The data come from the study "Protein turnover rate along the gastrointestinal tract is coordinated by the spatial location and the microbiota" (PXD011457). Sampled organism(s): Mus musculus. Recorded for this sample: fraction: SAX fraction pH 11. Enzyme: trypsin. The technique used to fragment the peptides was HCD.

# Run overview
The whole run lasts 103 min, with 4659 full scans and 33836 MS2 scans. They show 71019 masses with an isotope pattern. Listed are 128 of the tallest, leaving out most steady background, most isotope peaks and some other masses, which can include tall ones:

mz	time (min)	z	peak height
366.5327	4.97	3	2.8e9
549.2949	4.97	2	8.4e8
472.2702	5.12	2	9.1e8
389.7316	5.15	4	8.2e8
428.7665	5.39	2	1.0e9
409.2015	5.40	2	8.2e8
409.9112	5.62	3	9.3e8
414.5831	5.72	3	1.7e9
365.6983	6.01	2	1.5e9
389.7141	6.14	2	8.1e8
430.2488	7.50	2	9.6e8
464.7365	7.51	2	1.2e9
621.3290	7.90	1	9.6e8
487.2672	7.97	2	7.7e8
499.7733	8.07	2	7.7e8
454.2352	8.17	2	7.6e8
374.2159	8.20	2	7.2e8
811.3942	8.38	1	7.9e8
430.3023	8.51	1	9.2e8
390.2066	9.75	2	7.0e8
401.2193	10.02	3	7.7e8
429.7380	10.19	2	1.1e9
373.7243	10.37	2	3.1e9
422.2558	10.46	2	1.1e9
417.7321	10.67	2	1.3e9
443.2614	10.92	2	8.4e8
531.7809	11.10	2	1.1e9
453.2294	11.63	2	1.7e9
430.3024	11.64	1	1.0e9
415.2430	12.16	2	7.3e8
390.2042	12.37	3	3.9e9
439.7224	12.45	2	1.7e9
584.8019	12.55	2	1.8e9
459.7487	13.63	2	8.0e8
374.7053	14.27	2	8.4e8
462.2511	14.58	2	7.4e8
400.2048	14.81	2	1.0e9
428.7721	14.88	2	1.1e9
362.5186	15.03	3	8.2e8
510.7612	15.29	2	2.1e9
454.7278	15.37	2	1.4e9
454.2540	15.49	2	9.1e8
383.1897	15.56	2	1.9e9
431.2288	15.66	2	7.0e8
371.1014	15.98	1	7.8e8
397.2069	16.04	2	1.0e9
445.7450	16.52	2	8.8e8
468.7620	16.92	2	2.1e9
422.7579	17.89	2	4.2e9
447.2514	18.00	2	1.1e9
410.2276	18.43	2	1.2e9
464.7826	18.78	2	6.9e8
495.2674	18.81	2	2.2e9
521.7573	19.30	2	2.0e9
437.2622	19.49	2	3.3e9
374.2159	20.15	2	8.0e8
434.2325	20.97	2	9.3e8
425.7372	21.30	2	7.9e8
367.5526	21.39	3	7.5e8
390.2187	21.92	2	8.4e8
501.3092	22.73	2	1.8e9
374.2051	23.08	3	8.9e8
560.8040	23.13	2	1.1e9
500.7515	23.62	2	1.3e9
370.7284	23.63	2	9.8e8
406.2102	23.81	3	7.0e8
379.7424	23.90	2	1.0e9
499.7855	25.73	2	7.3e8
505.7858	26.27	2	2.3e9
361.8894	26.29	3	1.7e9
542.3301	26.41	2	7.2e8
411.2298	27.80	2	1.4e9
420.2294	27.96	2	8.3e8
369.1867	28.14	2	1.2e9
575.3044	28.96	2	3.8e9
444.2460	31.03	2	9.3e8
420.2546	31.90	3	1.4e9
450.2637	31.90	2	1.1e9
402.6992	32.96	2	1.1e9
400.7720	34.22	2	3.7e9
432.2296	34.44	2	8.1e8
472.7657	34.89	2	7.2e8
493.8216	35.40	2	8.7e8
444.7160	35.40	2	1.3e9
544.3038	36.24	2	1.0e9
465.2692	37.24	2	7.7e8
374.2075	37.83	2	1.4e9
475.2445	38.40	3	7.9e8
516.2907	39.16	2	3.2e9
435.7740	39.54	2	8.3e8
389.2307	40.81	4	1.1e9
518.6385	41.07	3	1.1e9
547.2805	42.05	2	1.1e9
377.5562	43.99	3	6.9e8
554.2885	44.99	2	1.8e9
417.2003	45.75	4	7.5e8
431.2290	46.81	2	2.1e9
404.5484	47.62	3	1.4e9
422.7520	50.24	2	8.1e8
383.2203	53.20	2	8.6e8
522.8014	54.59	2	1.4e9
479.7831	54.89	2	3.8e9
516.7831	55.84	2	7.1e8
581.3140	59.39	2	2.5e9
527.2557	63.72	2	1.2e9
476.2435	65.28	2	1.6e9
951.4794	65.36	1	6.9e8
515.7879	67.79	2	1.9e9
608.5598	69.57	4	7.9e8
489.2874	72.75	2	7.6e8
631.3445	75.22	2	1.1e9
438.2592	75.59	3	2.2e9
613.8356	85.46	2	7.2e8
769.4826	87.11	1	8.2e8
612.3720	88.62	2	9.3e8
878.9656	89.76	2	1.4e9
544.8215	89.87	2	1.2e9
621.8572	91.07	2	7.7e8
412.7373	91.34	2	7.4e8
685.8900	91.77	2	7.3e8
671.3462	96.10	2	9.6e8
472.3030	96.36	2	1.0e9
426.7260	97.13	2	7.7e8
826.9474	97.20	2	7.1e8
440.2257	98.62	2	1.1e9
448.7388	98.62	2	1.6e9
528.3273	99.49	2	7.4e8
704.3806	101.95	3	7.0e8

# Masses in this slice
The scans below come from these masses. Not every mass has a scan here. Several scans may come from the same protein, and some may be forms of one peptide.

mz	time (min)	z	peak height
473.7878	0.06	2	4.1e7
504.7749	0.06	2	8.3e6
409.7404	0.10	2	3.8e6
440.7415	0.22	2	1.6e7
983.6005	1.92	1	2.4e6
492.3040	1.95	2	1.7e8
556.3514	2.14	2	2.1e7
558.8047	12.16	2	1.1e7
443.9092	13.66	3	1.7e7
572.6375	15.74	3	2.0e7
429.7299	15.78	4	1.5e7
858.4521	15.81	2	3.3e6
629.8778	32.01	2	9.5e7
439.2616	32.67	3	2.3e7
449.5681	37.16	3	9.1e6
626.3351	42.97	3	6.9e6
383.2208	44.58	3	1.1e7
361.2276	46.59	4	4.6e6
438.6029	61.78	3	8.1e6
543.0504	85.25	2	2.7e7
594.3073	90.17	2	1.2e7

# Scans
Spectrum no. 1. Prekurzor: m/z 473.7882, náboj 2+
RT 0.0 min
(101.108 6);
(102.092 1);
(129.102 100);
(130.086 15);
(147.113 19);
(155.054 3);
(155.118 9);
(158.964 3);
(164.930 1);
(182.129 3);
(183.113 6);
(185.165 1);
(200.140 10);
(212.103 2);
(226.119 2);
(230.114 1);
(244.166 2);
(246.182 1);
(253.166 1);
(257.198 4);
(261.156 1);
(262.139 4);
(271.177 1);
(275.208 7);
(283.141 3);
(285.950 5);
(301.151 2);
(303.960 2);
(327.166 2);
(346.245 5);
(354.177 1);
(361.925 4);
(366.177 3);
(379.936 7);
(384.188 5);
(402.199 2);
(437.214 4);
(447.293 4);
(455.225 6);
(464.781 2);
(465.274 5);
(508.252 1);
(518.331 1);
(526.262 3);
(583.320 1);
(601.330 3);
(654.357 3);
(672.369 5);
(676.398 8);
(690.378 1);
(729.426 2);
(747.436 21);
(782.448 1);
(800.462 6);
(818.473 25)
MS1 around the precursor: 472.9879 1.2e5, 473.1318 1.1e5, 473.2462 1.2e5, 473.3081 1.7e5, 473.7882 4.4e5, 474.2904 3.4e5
Putative peptide: KAAGTATAKK [firm, 99%]
Source protein: Histone H1.4 (H1-4, P43274)
Fragment ions:
ion	m/z
y1	147.113
y2	275.208
y3	346.245
y4	447.293
y5	518.331
y7	676.398
y8	747.436
y9	818.473
b2	200.140
b3	271.177
b7	601.330
b8	672.369
b9	800.462
y1-H2O	129.102
y1-NH3	130.086
y2-H2O	257.198
y8-H2O	729.426
b2-H2O	182.129
b2-NH3	183.113
b3-H2O	253.166
b7-H2O	583.320
b8-H2O	654.357
b9-H2O	782.448
a1	101.108
parent-H2O++	464.781
parent-NH3++	465.274
int(AGT-H2O)	212.103
int(AGT)	230.114
int(AAGT)	301.151

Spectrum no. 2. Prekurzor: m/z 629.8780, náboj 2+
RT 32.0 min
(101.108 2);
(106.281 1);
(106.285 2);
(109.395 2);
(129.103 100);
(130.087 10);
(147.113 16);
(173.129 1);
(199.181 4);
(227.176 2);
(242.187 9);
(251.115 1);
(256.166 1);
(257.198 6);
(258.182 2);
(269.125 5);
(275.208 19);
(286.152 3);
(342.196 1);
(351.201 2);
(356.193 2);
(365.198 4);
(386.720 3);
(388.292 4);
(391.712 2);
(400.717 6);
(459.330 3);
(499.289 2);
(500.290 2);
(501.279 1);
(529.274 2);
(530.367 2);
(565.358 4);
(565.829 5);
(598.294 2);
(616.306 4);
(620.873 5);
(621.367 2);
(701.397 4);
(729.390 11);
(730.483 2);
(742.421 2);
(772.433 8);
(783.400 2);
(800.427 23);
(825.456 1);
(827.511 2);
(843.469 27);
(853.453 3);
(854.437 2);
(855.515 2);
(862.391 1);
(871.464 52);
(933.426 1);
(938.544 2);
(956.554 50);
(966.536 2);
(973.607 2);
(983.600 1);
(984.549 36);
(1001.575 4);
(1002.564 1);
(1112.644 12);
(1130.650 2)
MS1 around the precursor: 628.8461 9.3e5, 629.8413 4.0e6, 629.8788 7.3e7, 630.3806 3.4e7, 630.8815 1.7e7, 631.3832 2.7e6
Putative peptide: ERSGVSLAALKK [firm, 99%]
Source protein: Histone H1.4 (H1-4, P43274) (or a close relative)
Fragment ions:
ion	m/z
y1	147.113
y2	275.208
y3	388.292
y4	459.330
y5	530.367
y7	730.483
y10	973.607
y11++	565.358
b2	286.152
b5	529.274
b6	616.306
b7	729.390
b7++	365.198
b8	800.427
b8++	400.717
b9	871.464
b10	984.549
b11	1112.644
y1-H2O	129.103
y1-NH3	130.087
y2-H2O	257.198
y2-NH3	258.182
b2-NH3	269.125
b6-H2O	598.294
b7-H2O++	356.193
b8-NH3	783.400
b8-H2O++	391.712
b9-H2O	853.453
b9-NH3	854.437
b10-H2O	966.536
a5	501.279
a7	701.397
a8	772.433
a9	843.469
a10	956.554
parent-H2O++	620.873
parent-NH3++	621.367
int(LK)	242.187
int(LAA)	256.166
K immonium	101.108

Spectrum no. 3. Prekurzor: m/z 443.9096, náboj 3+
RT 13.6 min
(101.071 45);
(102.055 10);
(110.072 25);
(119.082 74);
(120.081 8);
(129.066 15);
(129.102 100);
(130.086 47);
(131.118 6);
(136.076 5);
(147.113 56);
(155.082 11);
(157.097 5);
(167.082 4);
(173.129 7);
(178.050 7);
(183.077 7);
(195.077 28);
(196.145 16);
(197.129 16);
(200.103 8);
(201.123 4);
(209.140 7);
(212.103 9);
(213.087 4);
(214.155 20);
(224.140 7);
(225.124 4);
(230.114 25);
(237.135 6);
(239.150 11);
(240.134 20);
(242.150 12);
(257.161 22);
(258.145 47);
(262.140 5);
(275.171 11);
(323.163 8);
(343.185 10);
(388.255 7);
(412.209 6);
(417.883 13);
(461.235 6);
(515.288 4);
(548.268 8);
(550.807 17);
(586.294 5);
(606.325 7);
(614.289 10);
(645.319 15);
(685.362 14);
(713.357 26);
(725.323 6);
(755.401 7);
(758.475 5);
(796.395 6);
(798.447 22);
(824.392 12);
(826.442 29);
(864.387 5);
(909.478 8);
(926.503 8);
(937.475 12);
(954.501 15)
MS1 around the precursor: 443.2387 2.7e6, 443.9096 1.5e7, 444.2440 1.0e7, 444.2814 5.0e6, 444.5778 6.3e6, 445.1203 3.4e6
Putative peptide: TQAQEREVIQK [fair, 80%]; or QTQALRDELQK [speculative, 20%]
Source protein: AP-1 complex subunit gamma-like 2 (Ap1g2, O88512), if the peptide is right
Fragment ions, taking the likeliest candidate:
ion	m/z
y1	147.113
y2	275.171
y3	388.255
y8++	515.288
y9++	550.807
b2	230.114
y1-H2O	129.102
y1-NH3	130.086
y2-H2O	257.161
y2-NH3	258.145
y10-NH3++	606.325
b2-H2O	212.103
b2-NH3	213.087
Q immonium	101.071
E immonium	102.055

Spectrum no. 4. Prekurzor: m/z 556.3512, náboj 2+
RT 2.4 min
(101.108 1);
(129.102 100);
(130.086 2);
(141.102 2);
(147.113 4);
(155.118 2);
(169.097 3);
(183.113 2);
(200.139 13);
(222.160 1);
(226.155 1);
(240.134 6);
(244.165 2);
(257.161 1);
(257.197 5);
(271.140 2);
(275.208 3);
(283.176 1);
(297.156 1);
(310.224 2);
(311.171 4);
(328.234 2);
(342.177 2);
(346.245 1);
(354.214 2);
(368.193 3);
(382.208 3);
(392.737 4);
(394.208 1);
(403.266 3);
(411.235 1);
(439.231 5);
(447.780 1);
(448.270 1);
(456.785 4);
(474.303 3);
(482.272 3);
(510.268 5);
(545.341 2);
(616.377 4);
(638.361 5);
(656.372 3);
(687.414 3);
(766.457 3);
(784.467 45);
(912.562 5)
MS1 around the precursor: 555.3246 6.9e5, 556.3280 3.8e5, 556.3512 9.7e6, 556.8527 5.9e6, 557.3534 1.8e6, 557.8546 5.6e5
Putative peptide: AKKPAAAAGAKK [firm, 99%]
Source protein: Histone H1.4 (H1-4, P43274) (or a close relative)
Fragment ions:
ion	m/z
y1	147.113
y2	275.208
y3	346.245
y4	403.266
y5	474.303
y6	545.341
y7	616.377
y8	687.414
y9	784.467
y9++	392.737
y10	912.562
y10++	456.785
b2	200.139
b3	328.234
b9	766.457
y1-H2O	129.102
y1-NH3	130.086
y2-H2O	257.197
y10-NH3++	448.270
b2-NH3	183.113
b3-H2O	310.224
int(PAA)	240.134
int(GAK)	257.161
int(AAAG)	271.140
int(PAAA)	311.171
int(PAAAA)	382.208
int(PAAAAG)	439.231
K immonium	101.108

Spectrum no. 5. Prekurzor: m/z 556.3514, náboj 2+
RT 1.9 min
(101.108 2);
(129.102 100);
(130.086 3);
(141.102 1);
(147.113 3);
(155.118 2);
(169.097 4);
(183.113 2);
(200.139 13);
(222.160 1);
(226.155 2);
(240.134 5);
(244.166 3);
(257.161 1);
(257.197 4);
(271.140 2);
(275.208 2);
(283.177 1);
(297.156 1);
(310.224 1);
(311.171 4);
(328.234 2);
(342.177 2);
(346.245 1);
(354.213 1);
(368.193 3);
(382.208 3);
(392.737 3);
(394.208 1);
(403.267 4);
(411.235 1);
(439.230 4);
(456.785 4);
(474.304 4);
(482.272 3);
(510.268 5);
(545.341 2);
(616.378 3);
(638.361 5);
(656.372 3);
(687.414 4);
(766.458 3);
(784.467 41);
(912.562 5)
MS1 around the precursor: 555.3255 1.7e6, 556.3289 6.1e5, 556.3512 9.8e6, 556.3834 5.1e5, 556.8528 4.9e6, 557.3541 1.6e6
Same precursor as scan 4. The peaks in common include scan 4's y5, y6, y7, y8, y9, y9++, y10 and y10++.
Putative peptide: AKKPAAAAGAKK [firm, 99%]
Source protein: Histone H1.4 (H1-4, P43274) (or a close relative)
Fragment ions:
ion	m/z
y1	147.113
y2	275.208
y3	346.245
y4	403.267
y5	474.304
y6	545.341
y7	616.378
y8	687.414
y9	784.467
y9++	392.737
y10	912.562
y10++	456.785
b2	200.139
b3	328.234
b9	766.458
y1-H2O	129.102
y1-NH3	130.086
y2-H2O	257.197
b2-NH3	183.113
b3-H2O	310.224
int(PAA)	240.134
int(GAK)	257.161
int(AAAG)	271.140
int(PAAA)	311.171
int(PAAAA)	382.208
int(PAAAAG)	439.230
K immonium	101.108

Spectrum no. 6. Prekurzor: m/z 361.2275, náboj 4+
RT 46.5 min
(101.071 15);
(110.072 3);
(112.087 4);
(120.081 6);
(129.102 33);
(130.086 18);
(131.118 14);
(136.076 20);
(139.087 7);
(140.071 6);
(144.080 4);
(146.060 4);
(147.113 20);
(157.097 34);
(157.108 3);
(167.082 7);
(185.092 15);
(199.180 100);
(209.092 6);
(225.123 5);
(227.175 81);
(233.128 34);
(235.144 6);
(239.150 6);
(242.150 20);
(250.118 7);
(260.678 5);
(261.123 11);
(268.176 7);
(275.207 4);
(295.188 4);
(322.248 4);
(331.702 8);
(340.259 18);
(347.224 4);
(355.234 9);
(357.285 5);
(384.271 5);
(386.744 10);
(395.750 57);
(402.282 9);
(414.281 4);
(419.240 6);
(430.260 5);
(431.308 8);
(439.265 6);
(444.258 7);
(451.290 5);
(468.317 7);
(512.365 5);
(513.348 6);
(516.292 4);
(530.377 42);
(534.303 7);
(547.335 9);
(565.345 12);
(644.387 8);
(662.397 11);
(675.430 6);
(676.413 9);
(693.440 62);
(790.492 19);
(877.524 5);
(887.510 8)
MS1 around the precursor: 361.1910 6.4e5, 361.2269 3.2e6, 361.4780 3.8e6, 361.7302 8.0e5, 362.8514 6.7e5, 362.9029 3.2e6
Putative peptide: LLLQPSPYVRKK [firm, 99%]
Source protein: AP-1 complex subunit gamma-like 2 (Ap1g2, O88512)
Fragment ions:
ion	m/z
y1	147.113
y2	275.207
y3	431.308
y4	530.377
y5	693.440
y5++	347.224
y6	790.492
y6++	395.750
y7	877.524
y7++	439.265
b2	227.175
b3	340.259
b4	468.317
y1-H2O	129.102
y1-NH3	130.086
y3-NH3	414.281
y4-H2O	512.365
y4-NH3	513.348
y5-NH3	676.413
y7-H2O++	430.260
b3-H2O	322.248
b4-NH3	451.290
a2	199.180
int(PS-CO)	157.097
int(PS-H2O)	167.082
int(PS)	185.092
int(PY-CO)	233.128
int(LQ)	242.150
int(PY)	261.123
int(LLQ)	355.234
int(VRK)	384.271
int(YVR)	419.240
int(PYVR)	516.292
int(YVRK)	547.335
int(PYVRK)	644.387
Q immonium	101.071
R-NH3 immonium	112.087
Y immonium	136.076

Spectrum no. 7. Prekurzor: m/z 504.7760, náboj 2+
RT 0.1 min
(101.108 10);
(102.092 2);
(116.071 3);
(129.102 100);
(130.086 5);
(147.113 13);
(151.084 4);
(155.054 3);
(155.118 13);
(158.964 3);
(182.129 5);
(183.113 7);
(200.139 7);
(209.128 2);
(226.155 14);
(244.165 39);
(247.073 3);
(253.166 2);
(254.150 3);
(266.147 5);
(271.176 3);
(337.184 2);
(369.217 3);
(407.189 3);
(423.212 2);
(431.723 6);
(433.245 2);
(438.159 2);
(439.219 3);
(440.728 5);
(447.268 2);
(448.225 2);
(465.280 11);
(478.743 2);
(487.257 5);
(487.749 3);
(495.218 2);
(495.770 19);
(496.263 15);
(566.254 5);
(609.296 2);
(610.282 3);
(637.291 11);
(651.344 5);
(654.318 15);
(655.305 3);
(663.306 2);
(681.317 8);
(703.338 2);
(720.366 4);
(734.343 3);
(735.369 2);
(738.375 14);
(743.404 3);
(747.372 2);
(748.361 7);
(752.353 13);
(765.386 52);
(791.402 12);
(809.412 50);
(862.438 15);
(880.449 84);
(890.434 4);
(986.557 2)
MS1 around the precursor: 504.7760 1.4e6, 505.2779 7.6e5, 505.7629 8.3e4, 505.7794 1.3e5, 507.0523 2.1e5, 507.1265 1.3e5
Putative peptide: KAASGEAKPK, carrying a sodium ion in place of a proton (+21.982 Da) at an undetermined site [good, 90%]
Source protein: Histone H1.4 (H1-4, P43274) (or a close relative)
Fragment ions:
ion	m/z
y1	147.113
y2	244.165
y6	651.344
y7	738.375
y8	809.412
y9	880.449
y9++	440.728
b2	200.139
b3	271.176
b6	566.254
b7	637.291
b8	765.386
b9	862.438
b9++	431.723
y1-H2O	129.102
y1-NH3	130.086
y2-H2O	226.155
y7-H2O	720.366
y8-H2O	791.402
b2-H2O	182.129
b2-NH3	183.113
b3-H2O	253.166
b3-NH3	254.150
b8-H2O	747.372
b8-NH3	748.361
b9-NH3++	423.212
a1	101.108
a7	609.296
parent-H2O++	495.770
parent-NH3++	496.263

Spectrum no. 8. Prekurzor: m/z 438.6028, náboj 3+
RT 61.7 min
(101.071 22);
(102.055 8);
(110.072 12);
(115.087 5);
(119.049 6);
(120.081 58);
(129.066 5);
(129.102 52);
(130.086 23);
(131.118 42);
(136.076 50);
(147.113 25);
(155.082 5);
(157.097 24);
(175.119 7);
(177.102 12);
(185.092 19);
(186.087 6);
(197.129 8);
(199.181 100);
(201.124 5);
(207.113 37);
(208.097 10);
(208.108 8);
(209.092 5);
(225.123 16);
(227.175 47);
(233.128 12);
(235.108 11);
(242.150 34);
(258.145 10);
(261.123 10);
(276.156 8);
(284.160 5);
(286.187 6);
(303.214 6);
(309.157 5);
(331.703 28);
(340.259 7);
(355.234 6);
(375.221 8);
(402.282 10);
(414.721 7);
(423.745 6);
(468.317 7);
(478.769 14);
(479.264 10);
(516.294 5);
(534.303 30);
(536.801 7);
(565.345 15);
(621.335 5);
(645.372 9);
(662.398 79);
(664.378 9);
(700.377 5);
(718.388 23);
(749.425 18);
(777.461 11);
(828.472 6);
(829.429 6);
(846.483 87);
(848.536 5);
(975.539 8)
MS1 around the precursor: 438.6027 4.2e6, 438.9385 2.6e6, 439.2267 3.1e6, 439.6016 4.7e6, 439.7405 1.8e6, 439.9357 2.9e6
Compared with scan 6, this peptide measures about 128.09 Da lighter. Recurring here: scan 6's b2, b3, b4 and y1. Shifted by that mass, divided by the ion's charge: scan 6's y3 to 303.214 (y2 here), y4 to 402.282 (y3 here), y5 to 565.345 (y4 here), y6 to 662.398 (y5 here), y6++ to 331.703 (y5++ here).
Putative peptide: LLLQPSPYVRK [firm, 99%]
Source protein: AP-1 complex subunit gamma-like 2 (Ap1g2, O88512)
Fragment ions:
ion	m/z
y1	147.113
y2	303.214
y3	402.282
y4	565.345
y5	662.398
y5++	331.703
y6	749.425
y6++	375.221
y7	846.483
y7++	423.745
b2	227.175
b3	340.259
b4	468.317
y1-H2O	129.102
y1-NH3	130.086
y2-NH3	286.187
y5-NH3	645.372
y7-H2O	828.472
y8-H2O++	478.769
y8-NH3++	479.264
a2	199.181
int(PS-CO)	157.097
int(PS)	185.092
int(PY-CO)	233.128
int(LQ)	242.150
int(PY)	261.123
int(LLQ)	355.234
int(PYVR)	516.294
int(PSPYVR)	700.377
Q immonium	101.071
Y immonium	136.076

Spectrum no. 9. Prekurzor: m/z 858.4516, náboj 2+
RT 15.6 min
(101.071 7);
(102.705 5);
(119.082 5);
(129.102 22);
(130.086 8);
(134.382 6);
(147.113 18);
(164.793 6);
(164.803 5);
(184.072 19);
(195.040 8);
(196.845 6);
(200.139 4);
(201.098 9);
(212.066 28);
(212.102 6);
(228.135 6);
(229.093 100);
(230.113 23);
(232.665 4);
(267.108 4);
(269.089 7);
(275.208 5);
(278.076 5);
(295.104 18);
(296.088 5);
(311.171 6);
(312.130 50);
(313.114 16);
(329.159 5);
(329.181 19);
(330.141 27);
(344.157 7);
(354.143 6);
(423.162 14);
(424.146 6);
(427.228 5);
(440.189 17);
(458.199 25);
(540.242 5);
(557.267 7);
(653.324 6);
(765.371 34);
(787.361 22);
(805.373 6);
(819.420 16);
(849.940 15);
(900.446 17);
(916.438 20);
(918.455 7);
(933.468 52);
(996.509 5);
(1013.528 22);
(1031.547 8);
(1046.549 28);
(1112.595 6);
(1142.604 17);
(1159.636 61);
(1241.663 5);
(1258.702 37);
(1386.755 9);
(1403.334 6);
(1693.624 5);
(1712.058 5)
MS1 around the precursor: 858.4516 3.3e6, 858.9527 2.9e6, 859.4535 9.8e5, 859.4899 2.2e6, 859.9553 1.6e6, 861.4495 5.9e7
Putative peptide: NNTQVLINC[Carbamidomethyl]RNNKK [firm, 99%]
Source protein: Small nuclear ribonucleoprotein Sm D2 (Snrpd2, P62317)
Fragment ions:
ion	m/z
y1	147.113
y2	275.208
y6	819.420
y7	933.468
y8	1046.549
y9	1159.636
y10	1258.702
y11	1386.755
b2	229.093
b3	330.141
b4	458.199
b5	557.267
y1-H2O	129.102
y1-NH3	130.086
y7-NH3	916.438
y9-NH3	1142.604
b2-NH3	212.066
b3-H2O	312.130
b3-NH3	313.114
b4-H2O	440.189
b5-NH3	540.242
b6-NH3	653.324
a2	201.098
parent-NH3++	849.940
int(QV-CO)	200.139
int(TQ-H2O)	212.102
int(QV)	228.135
int(TQ)	230.113
int(TQV-H2O)	311.171
int(TQV)	329.181
int(NTQ)	344.157
Q immonium	101.071

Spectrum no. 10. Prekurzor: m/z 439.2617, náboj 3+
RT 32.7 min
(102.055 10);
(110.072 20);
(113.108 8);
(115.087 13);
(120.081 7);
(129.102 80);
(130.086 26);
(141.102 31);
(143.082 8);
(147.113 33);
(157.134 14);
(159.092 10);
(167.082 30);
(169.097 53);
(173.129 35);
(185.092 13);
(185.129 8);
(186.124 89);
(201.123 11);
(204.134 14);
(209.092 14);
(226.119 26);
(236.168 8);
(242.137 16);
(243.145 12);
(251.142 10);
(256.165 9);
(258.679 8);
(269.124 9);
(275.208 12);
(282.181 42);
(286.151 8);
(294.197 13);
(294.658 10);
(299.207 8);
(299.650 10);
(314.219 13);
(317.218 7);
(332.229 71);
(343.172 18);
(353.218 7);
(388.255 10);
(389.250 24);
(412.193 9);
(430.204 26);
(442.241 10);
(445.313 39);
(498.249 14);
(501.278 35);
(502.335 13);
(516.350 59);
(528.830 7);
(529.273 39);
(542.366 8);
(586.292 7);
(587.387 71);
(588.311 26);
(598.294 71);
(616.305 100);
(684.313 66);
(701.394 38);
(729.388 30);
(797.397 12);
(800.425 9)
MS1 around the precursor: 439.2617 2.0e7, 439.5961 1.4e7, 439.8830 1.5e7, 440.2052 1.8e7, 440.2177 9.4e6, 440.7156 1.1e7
Compared with scan 2, this peptide measures about 57.02 Da heavier. Shared peaks include scan 2's b2, b5, b6, b7, b8 and y1. Shifted by that mass: scan 2's y2 to 332.229, y3 to 445.313, y4 to 516.350, y5 to 587.387.
Putative peptide: ERSGVSLAALK[Carbamidomethyl]K [fair, 75%]; or something else [speculative, 25%]
Source protein: Histone H1.4 (H1-4, P43274) (or a close relative), if the peptide is right
Fragment ions:
ion	m/z
y1	147.113
y2	332.229
y3	445.313
y4	516.350
y4++	258.679
y5	587.387
y5++	294.197
b2	286.151
b4	430.204
b5	529.273
b6	616.305
b7	729.388
b8	800.425
y1-H2O	129.102
y1-NH3	130.086
y2-H2O	314.219
b2-NH3	269.124
b4-H2O	412.193
b6-H2O	598.294
b6-H2O++	299.650
a1	102.055
a5	501.278
a6	588.311
a7	701.394
int(AA-CO)	115.087
int(AA)	143.082
int(LA-CO)	157.134
int(SL-CO)	173.129
int(LA)	185.129
int(SL)	201.123
int(LAA)	256.165
int(LK[Carbamidomethyl])	299.207

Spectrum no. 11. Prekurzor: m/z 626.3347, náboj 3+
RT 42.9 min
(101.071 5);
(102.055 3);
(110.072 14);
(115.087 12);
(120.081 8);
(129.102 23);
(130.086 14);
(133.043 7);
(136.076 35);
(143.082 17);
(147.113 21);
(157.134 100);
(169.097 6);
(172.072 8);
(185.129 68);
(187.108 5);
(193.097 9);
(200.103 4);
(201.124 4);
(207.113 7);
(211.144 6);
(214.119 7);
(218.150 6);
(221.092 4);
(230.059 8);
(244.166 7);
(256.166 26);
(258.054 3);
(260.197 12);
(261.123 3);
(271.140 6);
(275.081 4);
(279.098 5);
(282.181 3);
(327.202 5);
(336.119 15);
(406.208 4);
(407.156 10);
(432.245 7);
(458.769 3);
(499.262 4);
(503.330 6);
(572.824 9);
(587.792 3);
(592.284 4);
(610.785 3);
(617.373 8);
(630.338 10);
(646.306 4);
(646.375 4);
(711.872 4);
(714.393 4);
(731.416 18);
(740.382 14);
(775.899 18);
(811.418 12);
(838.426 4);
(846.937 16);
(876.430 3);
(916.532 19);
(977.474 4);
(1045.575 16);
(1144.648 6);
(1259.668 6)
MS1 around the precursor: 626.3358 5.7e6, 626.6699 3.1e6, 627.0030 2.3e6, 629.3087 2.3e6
Putative peptide: ALAAAGYDVEK[Carbamidomethyl]NNSRIK [good, 90%]
Source protein: Histone H1.4 (H1-4, P43274) (or a close relative)
Fragment ions:
ion	m/z
y1	147.113
y2	260.197
y4	503.330
y5	617.373
y6	731.416
y7	916.532
y7++	458.769
y8	1045.575
y9	1144.648
y9++	572.824
y10	1259.668
y10++	630.338
y11++	711.872
y12++	740.382
y13++	775.899
y14++	811.418
y15++	846.937
b2	185.129
b3	256.166
b4	327.202
y1-H2O	129.102
y1-NH3	130.086
y6-NH3	714.393
y15-NH3++	838.426
a2	157.134
int(AA-CO)	115.087
int(AA)	143.082
int(GY-CO)	193.097
int(AAG)	200.103
int(AAA)	214.119
int(GY)	221.092
int(AAAG)	271.140
int(YD)	279.098
int(GYD)	336.119
int(AGYD)	407.156
E immonium	102.055
Y immonium	136.076

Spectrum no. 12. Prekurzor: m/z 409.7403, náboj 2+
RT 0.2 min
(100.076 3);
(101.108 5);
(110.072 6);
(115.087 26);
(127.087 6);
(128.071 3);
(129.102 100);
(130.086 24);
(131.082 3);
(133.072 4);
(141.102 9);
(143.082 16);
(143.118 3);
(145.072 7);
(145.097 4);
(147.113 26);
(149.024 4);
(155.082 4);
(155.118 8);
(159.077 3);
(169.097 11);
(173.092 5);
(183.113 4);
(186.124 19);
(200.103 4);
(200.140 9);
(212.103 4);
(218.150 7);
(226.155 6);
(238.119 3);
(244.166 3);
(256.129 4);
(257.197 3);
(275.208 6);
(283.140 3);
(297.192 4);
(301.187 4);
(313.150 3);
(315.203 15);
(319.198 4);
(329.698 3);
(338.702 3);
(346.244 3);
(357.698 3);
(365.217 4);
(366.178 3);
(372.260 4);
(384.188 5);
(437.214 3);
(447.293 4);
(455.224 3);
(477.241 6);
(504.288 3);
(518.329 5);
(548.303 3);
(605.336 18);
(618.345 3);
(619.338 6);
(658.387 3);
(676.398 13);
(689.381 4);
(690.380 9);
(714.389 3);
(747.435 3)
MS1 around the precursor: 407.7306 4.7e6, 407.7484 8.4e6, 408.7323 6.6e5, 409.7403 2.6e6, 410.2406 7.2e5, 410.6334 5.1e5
Against scan 1, the neutral mass is about 128.10 Da lighter. Shared peaks include that scan's y1, y2, y3, y4, y5, y7 and y8. Moved by the same mass: that scan's b3 to 143.082 (b2 here).
Putative peptide: AAGTATAKK [good, 90%]
Fragment ions:
ion	m/z
y1	147.113
y2	275.208
y3	346.244
y4	447.293
y5	518.329
y7	676.398
y7++	338.702
y8	747.435
b2	143.082
b3	200.103
y1-H2O	129.102
y1-NH3	130.086
y2-H2O	257.197
y6-H2O++	301.187
y7-H2O	658.387
y7-H2O++	329.698
y8-H2O++	365.217
b4-H2O	283.140
b6-H2O	455.224
a2	115.087
K immonium	101.108

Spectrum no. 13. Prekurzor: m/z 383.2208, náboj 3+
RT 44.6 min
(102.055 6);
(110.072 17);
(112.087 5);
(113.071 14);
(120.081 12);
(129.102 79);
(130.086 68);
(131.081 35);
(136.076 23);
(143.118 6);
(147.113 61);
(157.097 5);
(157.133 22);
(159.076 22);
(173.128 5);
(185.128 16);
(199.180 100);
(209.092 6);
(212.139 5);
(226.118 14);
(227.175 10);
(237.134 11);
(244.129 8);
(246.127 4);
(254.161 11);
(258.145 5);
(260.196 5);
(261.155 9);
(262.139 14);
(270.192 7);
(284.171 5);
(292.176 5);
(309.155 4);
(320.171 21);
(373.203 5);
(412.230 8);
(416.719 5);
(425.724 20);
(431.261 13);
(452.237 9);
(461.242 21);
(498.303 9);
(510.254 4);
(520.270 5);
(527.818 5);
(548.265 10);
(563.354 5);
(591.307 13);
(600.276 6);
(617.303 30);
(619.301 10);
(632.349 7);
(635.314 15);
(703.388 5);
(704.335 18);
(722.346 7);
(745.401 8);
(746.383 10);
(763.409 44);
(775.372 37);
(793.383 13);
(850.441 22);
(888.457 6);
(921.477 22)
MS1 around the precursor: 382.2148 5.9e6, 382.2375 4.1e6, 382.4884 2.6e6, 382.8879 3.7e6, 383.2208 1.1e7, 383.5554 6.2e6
Putative peptide: LIASPRFTDK [firm, 99%]
Source protein: AP-1 complex subunit gamma-like 2 (Ap1g2, O88512)
Fragment ions:
ion	m/z
y1	147.113
y2	262.139
y4	510.254
y6	763.409
y7	850.441
y7++	425.724
y8	921.477
y8++	461.242
b2	227.175
y1-H2O	129.102
y1-NH3	130.086
y2-H2O	244.129
y6-H2O	745.401
y6-NH3	746.383
y6-H2O++	373.203
y7-H2O++	416.719
y8-H2O++	452.237
a2	199.180
int(AS-CO)	131.081
int(IA-CO)	157.133
int(AS)	159.076
int(IA)	185.128
int(PR)	254.161
int(ASPR)	412.230
int(PRFTD)	617.303
R-NH3 immonium	112.087
F immonium	120.081

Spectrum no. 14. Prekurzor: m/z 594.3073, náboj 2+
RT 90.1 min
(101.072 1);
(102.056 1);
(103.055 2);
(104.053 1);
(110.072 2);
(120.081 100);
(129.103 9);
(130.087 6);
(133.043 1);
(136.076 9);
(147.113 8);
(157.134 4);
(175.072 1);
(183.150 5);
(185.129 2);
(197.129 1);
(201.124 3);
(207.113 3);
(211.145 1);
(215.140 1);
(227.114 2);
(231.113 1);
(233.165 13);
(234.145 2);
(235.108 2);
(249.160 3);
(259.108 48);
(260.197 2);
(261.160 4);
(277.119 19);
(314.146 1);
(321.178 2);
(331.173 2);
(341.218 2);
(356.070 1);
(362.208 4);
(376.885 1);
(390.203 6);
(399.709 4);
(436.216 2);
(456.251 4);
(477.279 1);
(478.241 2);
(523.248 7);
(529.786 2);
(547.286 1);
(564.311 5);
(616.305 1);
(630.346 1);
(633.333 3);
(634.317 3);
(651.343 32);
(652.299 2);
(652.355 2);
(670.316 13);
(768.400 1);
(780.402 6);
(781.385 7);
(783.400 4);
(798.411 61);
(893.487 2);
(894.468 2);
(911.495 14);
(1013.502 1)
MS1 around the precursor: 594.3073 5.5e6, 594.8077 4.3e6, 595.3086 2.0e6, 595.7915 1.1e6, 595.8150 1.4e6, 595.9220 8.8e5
Putative peptide: [Acetyl]-SFLFSSRSSK [firm, 99%]
Source protein: MOB kinase activator 1A (Mob1a, Q921Y0)
Fragment ions:
ion	m/z
y1	147.113
y2	234.145
y3	321.178
y4	477.279
y5	564.311
y6	651.343
y7	798.411
y7++	399.709
y8	911.495
y8++	456.251
y9++	529.786
b2	277.119
b3	390.203
y1-H2O	129.103
y1-NH3	130.087
y5-NH3	547.286
y6-H2O	633.333
y6-NH3	634.317
y7-H2O	780.402
y7-NH3	781.385
y8-H2O	893.487
y8-NH3	894.468
b2-H2O	259.108
a1	102.056
a3	362.208
int(SS)	175.072
int(FS-CO)	207.113
int(FL-CO)	233.165
int(FS)	235.108
int(FL)	261.160
int(SSR)	331.173
int(FSSR)	478.241
F immonium	120.081

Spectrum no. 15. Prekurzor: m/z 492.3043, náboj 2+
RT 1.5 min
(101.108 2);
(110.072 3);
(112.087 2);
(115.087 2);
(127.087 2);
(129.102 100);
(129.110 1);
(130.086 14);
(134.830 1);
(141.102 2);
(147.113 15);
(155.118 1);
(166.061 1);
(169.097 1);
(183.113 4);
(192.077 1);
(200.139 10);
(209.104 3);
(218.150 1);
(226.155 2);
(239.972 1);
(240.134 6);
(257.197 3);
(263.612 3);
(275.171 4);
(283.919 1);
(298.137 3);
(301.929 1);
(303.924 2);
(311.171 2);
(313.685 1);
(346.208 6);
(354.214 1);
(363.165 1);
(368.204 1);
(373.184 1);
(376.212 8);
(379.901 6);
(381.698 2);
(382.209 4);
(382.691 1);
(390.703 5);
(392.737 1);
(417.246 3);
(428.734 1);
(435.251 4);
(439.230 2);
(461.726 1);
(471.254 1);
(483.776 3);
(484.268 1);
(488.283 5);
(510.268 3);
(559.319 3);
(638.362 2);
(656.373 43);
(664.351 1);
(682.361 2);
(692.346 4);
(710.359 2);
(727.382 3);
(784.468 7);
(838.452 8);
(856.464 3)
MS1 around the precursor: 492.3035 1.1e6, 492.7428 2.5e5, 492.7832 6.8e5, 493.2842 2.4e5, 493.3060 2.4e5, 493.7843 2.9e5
Against scan 4, this peptide measures about 128.09 Da lighter. Recurring here: scan 4's b2 and y1. Shifted by that mass: that scan's y3 to 218.150 (y2 here), y4 to 275.171 (y3 here), y5 to 346.208 (y4 here), y6 to 417.246 (y5 here), y7 to 488.283 (y6 here).
Putative peptide: AKKPAAAAGAK [firm, 99%]
Source protein: Histone H1.4 (H1-4, P43274) (or a close relative)
Fragment ions:
ion	m/z
y1	147.113
y2	218.150
y3	275.171
y4	346.208
y5	417.246
y6	488.283
y7	559.319
y8	656.373
y9	784.468
y9++	392.737
b2	200.139
y1-H2O	129.102
y1-NH3	130.086
y6-NH3	471.254
b2-NH3	183.113
int(PAA)	240.134
int(PAAA)	311.171
int(PAAAA)	382.209
int(PAAAAG)	439.230
K immonium	101.108

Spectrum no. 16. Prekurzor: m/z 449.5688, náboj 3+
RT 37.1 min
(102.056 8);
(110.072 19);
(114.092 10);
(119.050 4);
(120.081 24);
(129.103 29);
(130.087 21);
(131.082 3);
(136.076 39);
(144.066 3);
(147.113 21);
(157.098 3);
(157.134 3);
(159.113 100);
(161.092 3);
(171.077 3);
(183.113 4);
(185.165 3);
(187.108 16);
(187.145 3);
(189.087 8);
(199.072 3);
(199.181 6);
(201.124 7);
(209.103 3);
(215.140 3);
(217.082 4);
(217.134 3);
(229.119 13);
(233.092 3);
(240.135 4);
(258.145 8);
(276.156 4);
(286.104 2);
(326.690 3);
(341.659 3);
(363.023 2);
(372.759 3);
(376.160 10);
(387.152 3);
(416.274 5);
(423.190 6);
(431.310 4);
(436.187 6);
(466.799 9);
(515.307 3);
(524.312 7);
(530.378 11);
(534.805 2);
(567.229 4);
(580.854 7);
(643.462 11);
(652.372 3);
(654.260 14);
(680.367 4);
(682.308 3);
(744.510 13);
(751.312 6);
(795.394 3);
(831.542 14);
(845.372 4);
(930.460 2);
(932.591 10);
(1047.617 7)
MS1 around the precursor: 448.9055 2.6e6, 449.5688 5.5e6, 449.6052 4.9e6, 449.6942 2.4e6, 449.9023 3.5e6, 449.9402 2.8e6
Putative peptide: YDHMRAAILEK [good, 90%]
Source protein: AP-1 complex subunit gamma-like 2 (Ap1g2, O88512)
Fragment ions:
ion	m/z
y1	147.113
y2	276.156
y9++	534.805
b7	845.372
b7++	423.190
y1-H2O	129.103
y1-NH3	130.087
y2-H2O	258.145
E immonium	102.056
H immonium	110.072
Y immonium	136.076
Likely co-fragmented peptide: SVIDTSTIVRKK, 3+, precursor 449.60. Ions: b2 187.108, y3 431.310, y4 530.378, y5 643.462, y6 744.510, y7 831.542, y8 932.591, y9 1047.617

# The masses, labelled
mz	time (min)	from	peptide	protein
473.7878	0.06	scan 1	KAAGTATAKK	H1-4
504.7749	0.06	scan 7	KAASGEAKPK + a sodium ion in place of a proton (+21.982 Da) (site open)	H1-4 (or a close relative)
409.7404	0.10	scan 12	AAGTATAKK	-
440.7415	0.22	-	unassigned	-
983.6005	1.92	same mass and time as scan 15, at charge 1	AKKPAAAAGAK	H1-4 (or a close relative)
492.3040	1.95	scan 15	AKKPAAAAGAK	H1-4 (or a close relative)
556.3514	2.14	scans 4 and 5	AKKPAAAAGAKK	H1-4 (or a close relative)
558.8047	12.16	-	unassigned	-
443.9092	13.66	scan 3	TQAQEREVIQK (uncertain)	Ap1g2, if the peptide is right
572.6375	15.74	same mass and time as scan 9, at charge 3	NNTQVLINC[Carbamidomethyl]RNNKK	Snrpd2
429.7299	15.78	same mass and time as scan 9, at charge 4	NNTQVLINC[Carbamidomethyl]RNNKK	Snrpd2
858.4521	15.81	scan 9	NNTQVLINC[Carbamidomethyl]RNNKK	Snrpd2
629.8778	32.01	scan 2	ERSGVSLAALKK	H1-4 (or a close relative)
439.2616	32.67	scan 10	ERSGVSLAALK[Carbamidomethyl]K (uncertain)	H1-4 (or a close relative), if the peptide is right
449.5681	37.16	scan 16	YDHMRAAILEK	Ap1g2
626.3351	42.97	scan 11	ALAAAGYDVEK[Carbamidomethyl]NNSRIK	H1-4 (or a close relative)
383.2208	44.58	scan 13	LIASPRFTDK	Ap1g2
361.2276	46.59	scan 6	LLLQPSPYVRKK	Ap1g2
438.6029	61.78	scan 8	LLLQPSPYVRK	Ap1g2
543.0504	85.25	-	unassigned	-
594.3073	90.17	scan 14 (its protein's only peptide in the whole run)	[Acetyl]-SFLFSSRSSK	Mob1a (rests on one peptide)

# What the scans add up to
- Scans 1, 2, 4, 5, 7, 11 and 15: 6 peptides of Histone H1.4 (H1-4, P43274). These scans cover residues 53-81, 110-119, 140-149 and 158-169 of its 219 residues. 5 of the peptides could also come from a close relative. Scan 10 may belong here too.
- Scans 6, 8, 13 and 16: 4 peptides of AP-1 complex subunit gamma-like 2 (Ap1g2, O88512). These scans cover residues 74-83, 146-157 and 574-584 of its 791 residues. Scan 3 may belong here too.